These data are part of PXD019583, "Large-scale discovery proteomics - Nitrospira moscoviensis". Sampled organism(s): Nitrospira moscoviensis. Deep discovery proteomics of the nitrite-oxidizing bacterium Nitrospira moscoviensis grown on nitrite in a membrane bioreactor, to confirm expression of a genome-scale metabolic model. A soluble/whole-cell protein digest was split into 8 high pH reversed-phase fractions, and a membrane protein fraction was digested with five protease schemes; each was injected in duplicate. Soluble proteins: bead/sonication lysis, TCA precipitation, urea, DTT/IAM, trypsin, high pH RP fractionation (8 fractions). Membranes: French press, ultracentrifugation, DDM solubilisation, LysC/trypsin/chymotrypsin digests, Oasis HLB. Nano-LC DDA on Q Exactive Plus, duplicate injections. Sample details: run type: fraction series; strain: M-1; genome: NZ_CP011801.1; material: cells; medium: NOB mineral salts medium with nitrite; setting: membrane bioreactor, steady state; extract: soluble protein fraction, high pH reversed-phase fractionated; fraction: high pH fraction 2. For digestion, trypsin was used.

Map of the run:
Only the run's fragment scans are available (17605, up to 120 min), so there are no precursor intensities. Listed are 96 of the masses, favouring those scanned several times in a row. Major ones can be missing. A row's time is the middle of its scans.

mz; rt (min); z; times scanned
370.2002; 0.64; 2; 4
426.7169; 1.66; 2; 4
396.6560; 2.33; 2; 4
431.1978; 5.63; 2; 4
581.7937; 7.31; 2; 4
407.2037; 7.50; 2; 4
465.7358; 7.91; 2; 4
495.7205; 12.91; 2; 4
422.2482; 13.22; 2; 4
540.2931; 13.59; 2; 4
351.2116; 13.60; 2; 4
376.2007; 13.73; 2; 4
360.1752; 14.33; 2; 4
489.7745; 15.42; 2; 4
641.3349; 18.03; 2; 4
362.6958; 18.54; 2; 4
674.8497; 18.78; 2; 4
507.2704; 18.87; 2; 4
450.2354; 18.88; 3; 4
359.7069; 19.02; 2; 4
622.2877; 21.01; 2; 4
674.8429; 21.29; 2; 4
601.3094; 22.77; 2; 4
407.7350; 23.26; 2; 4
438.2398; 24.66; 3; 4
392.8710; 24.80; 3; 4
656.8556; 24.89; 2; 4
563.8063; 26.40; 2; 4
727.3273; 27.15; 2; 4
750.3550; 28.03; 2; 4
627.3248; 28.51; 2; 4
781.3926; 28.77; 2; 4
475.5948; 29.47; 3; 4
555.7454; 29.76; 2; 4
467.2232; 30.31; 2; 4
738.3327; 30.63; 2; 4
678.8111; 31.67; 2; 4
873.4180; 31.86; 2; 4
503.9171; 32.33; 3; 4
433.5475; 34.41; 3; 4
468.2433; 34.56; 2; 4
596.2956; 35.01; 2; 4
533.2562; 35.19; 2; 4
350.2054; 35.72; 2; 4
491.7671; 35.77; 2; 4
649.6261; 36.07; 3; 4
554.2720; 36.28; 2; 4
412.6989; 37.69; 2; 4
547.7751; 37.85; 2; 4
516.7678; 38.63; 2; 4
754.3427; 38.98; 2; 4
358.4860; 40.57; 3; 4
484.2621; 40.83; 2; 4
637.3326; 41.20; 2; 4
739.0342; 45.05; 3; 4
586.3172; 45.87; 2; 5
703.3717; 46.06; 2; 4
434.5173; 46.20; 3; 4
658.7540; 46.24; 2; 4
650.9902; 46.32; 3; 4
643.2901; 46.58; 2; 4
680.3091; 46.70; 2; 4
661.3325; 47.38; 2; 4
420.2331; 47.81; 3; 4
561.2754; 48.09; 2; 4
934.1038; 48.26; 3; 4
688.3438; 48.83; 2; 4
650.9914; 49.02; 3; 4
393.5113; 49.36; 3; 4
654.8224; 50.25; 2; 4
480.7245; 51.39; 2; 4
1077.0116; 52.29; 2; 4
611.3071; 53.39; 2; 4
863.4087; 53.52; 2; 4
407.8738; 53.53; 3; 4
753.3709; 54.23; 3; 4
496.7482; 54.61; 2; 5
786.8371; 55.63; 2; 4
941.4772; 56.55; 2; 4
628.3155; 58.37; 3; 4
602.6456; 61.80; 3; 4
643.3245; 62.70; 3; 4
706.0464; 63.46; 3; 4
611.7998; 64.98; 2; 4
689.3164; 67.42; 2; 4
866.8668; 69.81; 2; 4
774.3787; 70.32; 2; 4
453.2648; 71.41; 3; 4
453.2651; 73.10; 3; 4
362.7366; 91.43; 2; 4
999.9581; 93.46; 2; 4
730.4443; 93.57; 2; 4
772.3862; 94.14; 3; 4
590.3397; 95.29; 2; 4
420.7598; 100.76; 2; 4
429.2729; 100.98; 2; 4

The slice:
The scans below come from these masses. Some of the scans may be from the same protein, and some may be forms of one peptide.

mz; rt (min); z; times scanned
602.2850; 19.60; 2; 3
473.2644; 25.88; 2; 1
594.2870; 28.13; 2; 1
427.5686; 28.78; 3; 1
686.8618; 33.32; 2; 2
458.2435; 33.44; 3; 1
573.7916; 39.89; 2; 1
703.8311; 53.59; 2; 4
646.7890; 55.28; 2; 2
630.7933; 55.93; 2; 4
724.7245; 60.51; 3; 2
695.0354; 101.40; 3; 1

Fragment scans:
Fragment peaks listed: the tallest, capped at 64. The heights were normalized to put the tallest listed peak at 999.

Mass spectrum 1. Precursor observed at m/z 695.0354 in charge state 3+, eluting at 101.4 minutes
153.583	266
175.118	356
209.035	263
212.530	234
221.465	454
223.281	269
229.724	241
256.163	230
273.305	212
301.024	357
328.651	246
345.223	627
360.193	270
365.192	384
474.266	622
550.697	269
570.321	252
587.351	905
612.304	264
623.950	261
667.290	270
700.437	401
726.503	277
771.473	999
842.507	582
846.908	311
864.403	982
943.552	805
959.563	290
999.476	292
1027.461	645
Fragment ions:
175.12 y1
256.16 internal-AAI
345.22 y3
365.19 b3
474.27 y4
570.32 y5-NH3
587.35 y5
612.30 b11-H2O++
700.44 y6
771.47 y7
842.51 y8
864.40 b8
943.55 y9
1027.46 b9
Best hit: LNHPEAMAYLTAAILEGIR [high]
From: Urease subunit gamma (ureA, A0A0K2G9N5)

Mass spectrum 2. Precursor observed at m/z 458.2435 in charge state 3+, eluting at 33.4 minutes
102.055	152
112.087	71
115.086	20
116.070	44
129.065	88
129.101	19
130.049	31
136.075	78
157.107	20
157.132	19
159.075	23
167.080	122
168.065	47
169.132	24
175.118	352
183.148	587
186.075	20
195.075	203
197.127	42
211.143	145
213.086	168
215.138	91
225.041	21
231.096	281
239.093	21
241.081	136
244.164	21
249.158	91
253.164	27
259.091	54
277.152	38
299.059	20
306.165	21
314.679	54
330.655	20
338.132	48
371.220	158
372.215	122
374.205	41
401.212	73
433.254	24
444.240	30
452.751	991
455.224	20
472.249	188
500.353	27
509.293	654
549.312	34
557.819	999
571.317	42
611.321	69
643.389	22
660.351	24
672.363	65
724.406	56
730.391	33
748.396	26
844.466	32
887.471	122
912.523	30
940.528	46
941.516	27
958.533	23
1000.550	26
Fragment ions:
102.06 a1
112.09 imm(R-NH3)
136.08 imm(Y)
157.11 y1-H2O
175.12 y1
183.15 internal-PI-CO
211.14 internal-PI
231.10 a2
241.08 b2-H2O
249.16 internal-IY-CO
259.09 b2
277.15 internal-IY
306.17 y5-NH3++
314.68 y5++
338.13 b3-H2O
371.22 y6++
372.22 y9+++
374.21 internal-PIY
433.25 internal-YIR
444.24 y7-NH3++
452.75 y7++
455.22 y4-NH3
472.25 y4
509.29 y8++
557.82 y9++
611.32 y5-NH3
643.39 internal-PIYIR
724.41 y6-NH3
887.47 y7-NH3
1000.55 y8-NH3
Best hit: EEPIYIRPAER [high]
From: Putative Nitrite oxidoreductase, beta subunit (NITMOv2_4533, A0A0K2GJX9)

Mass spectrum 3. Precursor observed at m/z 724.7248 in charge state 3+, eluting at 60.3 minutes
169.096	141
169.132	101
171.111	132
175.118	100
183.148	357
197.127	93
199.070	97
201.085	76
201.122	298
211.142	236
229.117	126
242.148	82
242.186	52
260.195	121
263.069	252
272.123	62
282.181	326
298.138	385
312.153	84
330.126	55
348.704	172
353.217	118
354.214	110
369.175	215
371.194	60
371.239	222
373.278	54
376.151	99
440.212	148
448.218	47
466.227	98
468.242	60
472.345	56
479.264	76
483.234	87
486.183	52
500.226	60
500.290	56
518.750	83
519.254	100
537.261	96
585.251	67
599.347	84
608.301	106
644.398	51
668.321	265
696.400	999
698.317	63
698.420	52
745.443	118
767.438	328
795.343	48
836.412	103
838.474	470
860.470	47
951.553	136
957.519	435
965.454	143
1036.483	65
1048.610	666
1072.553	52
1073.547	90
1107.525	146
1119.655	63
Fragment ions: none made
Best hit: unassigned
Several fragments fit a peptide of similar m/z: DLM(+15.99)DPDTGDVILK [z=2] - b2 229.12, y2 260.20, y3 373.28, b3 376.15, y6 644.40, y7 745.44, y8 860.47, y9 957.52, y10 1072.55

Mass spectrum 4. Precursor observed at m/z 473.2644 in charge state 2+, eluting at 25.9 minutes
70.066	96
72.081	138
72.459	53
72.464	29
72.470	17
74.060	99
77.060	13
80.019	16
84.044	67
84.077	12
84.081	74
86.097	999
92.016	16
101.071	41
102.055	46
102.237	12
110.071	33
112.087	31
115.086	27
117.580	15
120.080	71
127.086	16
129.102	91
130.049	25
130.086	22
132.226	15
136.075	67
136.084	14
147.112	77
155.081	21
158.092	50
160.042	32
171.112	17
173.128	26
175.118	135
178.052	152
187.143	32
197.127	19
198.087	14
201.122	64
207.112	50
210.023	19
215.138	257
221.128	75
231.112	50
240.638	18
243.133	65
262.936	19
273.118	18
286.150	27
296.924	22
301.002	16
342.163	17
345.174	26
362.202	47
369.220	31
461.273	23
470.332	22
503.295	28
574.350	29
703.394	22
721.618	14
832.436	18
Fragment ions:
72.08 imm(V)
74.06 imm(T)
84.04 imm(E-H2O)
84.08 imm(K-NH3)
86.10 imm(L/I)
102.06 imm(E)
129.10 y1-H2O
130.09 y1-NH3
147.11 y1
215.14 a2
243.13 b2
345.17 y3-NH3
362.20 y3
461.27 y4
574.35 y5
703.39 y6
832.44 y7
Best hit: LEELVNTK [high]
From: CHASE3 domain-containing protein (NITMOv2_4532, A0A0K2GJ01)

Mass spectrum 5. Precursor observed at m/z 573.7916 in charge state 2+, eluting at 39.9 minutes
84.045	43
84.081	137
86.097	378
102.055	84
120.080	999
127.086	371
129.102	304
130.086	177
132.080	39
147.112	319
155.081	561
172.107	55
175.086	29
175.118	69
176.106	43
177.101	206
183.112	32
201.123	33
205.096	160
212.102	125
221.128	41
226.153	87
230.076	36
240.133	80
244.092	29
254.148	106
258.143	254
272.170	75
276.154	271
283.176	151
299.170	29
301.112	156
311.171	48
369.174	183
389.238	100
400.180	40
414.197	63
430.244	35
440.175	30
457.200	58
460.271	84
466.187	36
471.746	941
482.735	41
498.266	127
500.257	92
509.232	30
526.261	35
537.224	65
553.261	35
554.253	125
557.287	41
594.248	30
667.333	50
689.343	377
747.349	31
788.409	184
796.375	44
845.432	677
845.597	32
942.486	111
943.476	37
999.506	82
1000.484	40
Fragment ions:
84.05 imm(E-H2O)
84.08 imm(K-NH3)
86.10 imm(L/I)
102.06 imm(E)
120.08 imm(F)
127.09 internal-GP-CO
129.10 y1-H2O
130.09 y1-NH3
147.11 y1
155.08 internal-GP
177.10 a2
205.10 b2
212.10 internal-GPG
230.08 internal-DN
254.15 internal-PGV
258.14 y2-H2O
276.15 y2
299.17 internal-NAI
301.11 internal-DNA
311.17 internal-GPGV
369.17 internal-PGVD
389.24 y3
400.18 internal-VDNA
414.20 internal-DNAI
460.27 y4
471.75 y9++
500.26 y10++
554.25 internal-PGVDNA
557.29 y5-NH3
689.34 y6
788.41 y7
845.43 y8
942.49 y9
999.51 y10
Best hit: FGPGVDNAIEK [high]
From: Putative Nitrite oxidoreductase, beta subunit (NITMOv2_4533, A0A0K2GJX9)

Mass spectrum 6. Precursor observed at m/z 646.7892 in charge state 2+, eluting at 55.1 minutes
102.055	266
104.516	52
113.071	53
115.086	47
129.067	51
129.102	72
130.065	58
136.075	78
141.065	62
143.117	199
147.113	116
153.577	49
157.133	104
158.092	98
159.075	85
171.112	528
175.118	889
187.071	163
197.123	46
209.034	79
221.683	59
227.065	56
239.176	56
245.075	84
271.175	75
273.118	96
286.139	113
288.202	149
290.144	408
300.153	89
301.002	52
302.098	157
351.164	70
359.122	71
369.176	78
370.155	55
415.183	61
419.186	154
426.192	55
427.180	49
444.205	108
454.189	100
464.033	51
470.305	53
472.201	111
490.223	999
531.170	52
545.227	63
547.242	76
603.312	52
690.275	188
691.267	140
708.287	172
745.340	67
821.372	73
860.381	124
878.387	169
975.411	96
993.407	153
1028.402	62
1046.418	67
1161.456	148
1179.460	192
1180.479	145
Fragment ions:
102.06 imm(E)
143.12 a2
158.09 y1-NH3
159.08 internal-GE-CO
171.11 b2
175.12 y1
187.07 internal-GE
227.07 internal-ED-H2O
245.08 internal-ED
273.12 y2-NH3
286.14 internal-DGL
290.14 y2
300.15 b3
302.10 internal-GED
415.18 b4
419.19 y3
444.21 a5
454.19 b5-H2O
472.20 b5
490.22 y4
690.28 y5-H2O
691.27 y5-NH3
708.29 y5
821.37 y6
860.38 y7-H2O
878.39 y7
975.41 y8-H2O
Best hit: IGEDGLW(+31.99)AEDR [fairly high]
From: Putative Nitrite oxidoreductase, beta subunit (NITMOv2_4533, A0A0K2GJX9)

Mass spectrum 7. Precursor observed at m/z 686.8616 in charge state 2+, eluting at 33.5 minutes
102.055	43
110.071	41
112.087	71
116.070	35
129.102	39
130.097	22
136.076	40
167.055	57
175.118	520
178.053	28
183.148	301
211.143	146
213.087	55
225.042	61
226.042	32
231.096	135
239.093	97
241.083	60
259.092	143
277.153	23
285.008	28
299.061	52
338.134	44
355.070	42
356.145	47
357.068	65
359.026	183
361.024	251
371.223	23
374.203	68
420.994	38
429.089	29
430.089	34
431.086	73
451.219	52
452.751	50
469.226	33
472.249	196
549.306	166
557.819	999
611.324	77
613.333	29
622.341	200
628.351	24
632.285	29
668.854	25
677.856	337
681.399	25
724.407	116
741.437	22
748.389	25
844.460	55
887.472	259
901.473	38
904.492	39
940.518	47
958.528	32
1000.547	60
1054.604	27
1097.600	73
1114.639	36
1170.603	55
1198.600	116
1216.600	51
The same neutral mass as scan 2, in a different charge state and at about the same time. Shared peaks include scan 2's b2, y1, y4, y6++, y7++ and y9++.
Fragment ions:
102.06 a1
112.09 imm(R-NH3)
136.08 imm(Y)
175.12 y1
183.15 internal-PI-CO
211.14 internal-PI
231.10 a2
241.08 b2-H2O
259.09 b2
277.15 internal-IY
338.13 b3-H2O
356.15 b3
371.22 y6++
374.20 internal-PIY
451.22 b4-H2O
452.75 y7++
469.23 b4
472.25 y4
549.31 y9-NH3++
557.82 y9++
611.32 y5-NH3
613.33 y10-H2O++
622.34 y10++
628.35 y5
632.29 b5
677.86 precursor-H2O++
724.41 y6-NH3
741.44 y6
887.47 y7-NH3
901.47 b7
904.49 y7
1000.55 y8-NH3
1097.60 y9-NH3
1114.64 y9
1170.60 a10
1198.60 b10
Best hit: EEPIYIRPAER [high]
From: Putative Nitrite oxidoreductase, beta subunit (NITMOv2_4533, A0A0K2GJX9)

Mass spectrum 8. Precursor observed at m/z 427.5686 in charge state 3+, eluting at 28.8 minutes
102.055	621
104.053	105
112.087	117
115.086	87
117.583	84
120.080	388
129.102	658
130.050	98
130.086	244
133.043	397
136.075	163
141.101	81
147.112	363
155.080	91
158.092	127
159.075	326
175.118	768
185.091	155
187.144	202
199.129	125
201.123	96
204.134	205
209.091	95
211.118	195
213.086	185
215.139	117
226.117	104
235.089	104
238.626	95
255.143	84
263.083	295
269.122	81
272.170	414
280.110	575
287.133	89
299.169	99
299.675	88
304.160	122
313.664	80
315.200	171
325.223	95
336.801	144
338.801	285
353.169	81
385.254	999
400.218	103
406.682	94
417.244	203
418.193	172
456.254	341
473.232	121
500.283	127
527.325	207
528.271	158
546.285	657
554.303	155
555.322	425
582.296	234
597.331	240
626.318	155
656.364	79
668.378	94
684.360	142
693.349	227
Fragment ions:
102.06 imm(E)
112.09 imm(R-NH3)
120.08 b2-NH3++
158.09 y1-NH3
175.12 y1
299.17 y5++
385.25 y3
456.25 b4
500.28 y4
527.33 a5
555.32 b5
597.33 y5
684.36 b6
Best hit: VREAVEPDPLR [high]
From: Glycosyltransferase RgtA/B/C/D-like domain-containing protein (NITMOv2_3375, A0A0K2GGM0)

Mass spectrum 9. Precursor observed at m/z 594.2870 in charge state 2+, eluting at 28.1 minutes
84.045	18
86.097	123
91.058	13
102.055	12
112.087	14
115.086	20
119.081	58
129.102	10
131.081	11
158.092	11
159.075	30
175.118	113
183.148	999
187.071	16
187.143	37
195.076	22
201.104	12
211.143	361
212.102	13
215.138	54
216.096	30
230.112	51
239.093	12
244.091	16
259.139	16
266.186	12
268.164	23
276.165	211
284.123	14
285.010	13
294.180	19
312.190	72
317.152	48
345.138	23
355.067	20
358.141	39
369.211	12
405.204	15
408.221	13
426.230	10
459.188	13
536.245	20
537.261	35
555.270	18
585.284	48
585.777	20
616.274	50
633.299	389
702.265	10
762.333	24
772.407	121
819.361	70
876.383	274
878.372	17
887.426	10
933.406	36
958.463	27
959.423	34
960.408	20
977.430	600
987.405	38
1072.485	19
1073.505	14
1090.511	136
Fragment ions:
84.05 imm(E-H2O)
86.10 imm(L/I)
102.06 imm(E)
112.09 imm(R-NH3)
131.08 internal-TG-CO
158.09 y1-NH3
159.08 internal-TG
175.12 y1
183.15 a2
187.07 internal-GE
187.14 internal-LT-CO
211.14 b2
215.14 internal-LT
216.10 internal-TGG
244.09 internal-GGE
259.14 y2-NH3
276.17 y2
284.12 internal-GEP
294.18 b3-H2O
312.19 b3
317.15 y5++
345.14 internal-TGGE
358.14 internal-EPM
369.21 b4
405.20 y3
408.22 b5-H2O
426.23 b5
459.19 internal-PMET
536.25 y4
537.26 b6-H2O
555.27 b6
585.28 precursor-H2O++
585.78 precursor-NH3++
616.27 y5-NH3
633.30 y5
762.33 y6
819.36 y7
876.38 y8
959.42 y9-H2O
960.41 y9-NH3
977.43 y9
1090.51 y10
Best hit: PLTGGEPMETR [high]
From: Putative Nitrite oxidoreductase, beta subunit (NITMOv2_4533, A0A0K2GJX9)

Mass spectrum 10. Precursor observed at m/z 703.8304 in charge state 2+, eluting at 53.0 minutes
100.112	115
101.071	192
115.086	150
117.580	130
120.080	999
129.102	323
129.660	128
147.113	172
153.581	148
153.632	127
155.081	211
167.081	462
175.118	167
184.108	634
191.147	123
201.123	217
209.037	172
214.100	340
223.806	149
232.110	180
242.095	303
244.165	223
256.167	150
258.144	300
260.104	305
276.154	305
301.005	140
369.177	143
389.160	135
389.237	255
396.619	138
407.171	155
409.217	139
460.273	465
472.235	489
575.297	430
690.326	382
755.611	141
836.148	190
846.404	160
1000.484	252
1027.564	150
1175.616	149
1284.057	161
Against scan 5, this peptide measures about 260.08 Da heavier. Shared peaks include scan 5's y1, y2, y3 and y4.
Fragment ions:
101.07 a1
120.08 imm(F)
129.10 y1-H2O
147.11 y1
155.08 internal-GP
232.11 a2
242.10 b2-H2O
258.14 y2-H2O
260.10 b2
276.15 y2
369.18 internal-PGVD
389.16 b3-H2O
389.24 y3
407.17 b3
460.27 y4
472.24 y9++
575.30 y5
690.33 y6
846.40 y8
1000.48 y10
Best hit: QMFGPGVDN(+0.98)AIEK [high]
From: Putative Nitrite oxidoreductase, beta subunit (NITMOv2_4533, A0A0K2GJX9)

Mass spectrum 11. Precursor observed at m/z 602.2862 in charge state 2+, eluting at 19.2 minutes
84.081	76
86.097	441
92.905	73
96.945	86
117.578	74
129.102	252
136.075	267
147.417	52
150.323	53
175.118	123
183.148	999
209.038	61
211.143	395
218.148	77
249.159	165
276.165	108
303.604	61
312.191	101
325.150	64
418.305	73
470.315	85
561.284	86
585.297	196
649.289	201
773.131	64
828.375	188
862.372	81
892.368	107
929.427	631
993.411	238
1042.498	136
Relative to scan 9, this peptide measures about 16.00 Da heavier. Recurring here: scan 9's b2, b3, y1 and y2. Moved by the same mass, divided by the ion's charge: that scan's y5 to 649.29, y5++ to 325.15, y8 to 892.37, y9 to 993.41.
Fragment ions:
86.10 imm(L/I)
175.12 y1
183.15 a2
211.14 b2
276.17 y2
312.19 b3
325.15 y5++
585.30 y5-CH4SO
649.29 y5
828.38 y8-CH4SO
892.37 y8
929.43 y9-CH4SO
993.41 y9
Best hit: PLTGGEPM(+15.99)ETR [high]
From: Putative Nitrite oxidoreductase, beta subunit (NITMOv2_4533, A0A0K2GJX9)

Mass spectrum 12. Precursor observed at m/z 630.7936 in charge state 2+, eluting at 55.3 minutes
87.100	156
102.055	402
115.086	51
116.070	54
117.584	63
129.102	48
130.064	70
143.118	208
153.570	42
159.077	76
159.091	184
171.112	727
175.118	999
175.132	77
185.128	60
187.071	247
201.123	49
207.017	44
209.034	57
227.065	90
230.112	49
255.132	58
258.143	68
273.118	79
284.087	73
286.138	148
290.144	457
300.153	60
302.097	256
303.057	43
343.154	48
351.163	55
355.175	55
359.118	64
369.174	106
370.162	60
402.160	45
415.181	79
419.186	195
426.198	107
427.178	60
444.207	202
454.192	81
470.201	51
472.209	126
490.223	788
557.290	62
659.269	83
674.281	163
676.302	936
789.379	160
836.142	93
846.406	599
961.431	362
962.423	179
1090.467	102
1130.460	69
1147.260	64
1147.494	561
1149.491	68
Compared with scan 6, this peptide measures about 31.99 Da lighter. The peaks in common include that scan's b2, b3, b4, y1, y2, y3 and y4. Moved by the same mass: scan 6's y5 to 676.30, y6 to 789.38, y7 to 846.41.
Fragment ions:
102.06 imm(E)
143.12 a2
159.08 internal-GE-CO
159.09 imm(W)
171.11 b2
175.12 y1
187.07 internal-GE
273.12 y2-NH3
284.09 internal-GED-H2O
286.14 internal-DGL
290.14 y2
300.15 b3
302.10 internal-GED
359.12 internal-GEDG
402.16 y3-NH3
415.18 b4
419.19 y3
454.19 b5-H2O
472.21 y4-H2O
490.22 y4
659.27 y5-NH3
676.30 y5
789.38 y6
846.41 y7
961.43 y8
1090.47 y9
1130.46 y10-NH3
1147.49 y10
Best hit: IGEDGLWAEDR [high]
From: Putative Nitrite oxidoreductase, beta subunit (NITMOv2_4533, A0A0K2GJX9)

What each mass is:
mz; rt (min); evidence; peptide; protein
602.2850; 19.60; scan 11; PLTGGEPM(+15.99)ETR; Putative Nitrite oxidoreductase, beta subunit (A0A0K2GJX9)
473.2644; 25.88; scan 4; LEELVNTK; CHASE3 domain-containing protein (A0A0K2GJ01)
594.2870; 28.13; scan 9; PLTGGEPMETR; Putative Nitrite oxidoreductase, beta subunit (A0A0K2GJX9)
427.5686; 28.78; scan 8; VREAVEPDPLR; Glycosyltransferase RgtA/B/C/D-like domain-containing protein (A0A0K2GGM0)
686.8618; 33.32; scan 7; EEPIYIRPAER; Putative Nitrite oxidoreductase, beta subunit (A0A0K2GJX9)
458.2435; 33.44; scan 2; EEPIYIRPAER; Putative Nitrite oxidoreductase, beta subunit (A0A0K2GJX9)
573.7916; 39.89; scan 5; FGPGVDNAIEK; Putative Nitrite oxidoreductase, beta subunit (A0A0K2GJX9)
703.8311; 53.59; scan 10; QMFGPGVDN(+0.98)AIEK; Putative Nitrite oxidoreductase, beta subunit (A0A0K2GJX9)
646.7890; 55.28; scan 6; IGEDGLW(+31.99)AEDR; Putative Nitrite oxidoreductase, beta subunit (A0A0K2GJX9)
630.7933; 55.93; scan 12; IGEDGLWAEDR; Putative Nitrite oxidoreductase, beta subunit (A0A0K2GJX9)
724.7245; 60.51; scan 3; unknown; -
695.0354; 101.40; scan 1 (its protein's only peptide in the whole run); LNHPEAMAYLTAAILEGIR; ureA (rests on one peptide)

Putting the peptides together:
- Scans 2, 5, 6, 7, 9, 10, 11 and 12: 5 peptides of Putative Nitrite oxidoreductase, beta subunit (NITMOv2_4533, A0A0K2GJX9). These scans cover residues 258-268, 285-295, 337-349 and 415-425 of its 429 residues.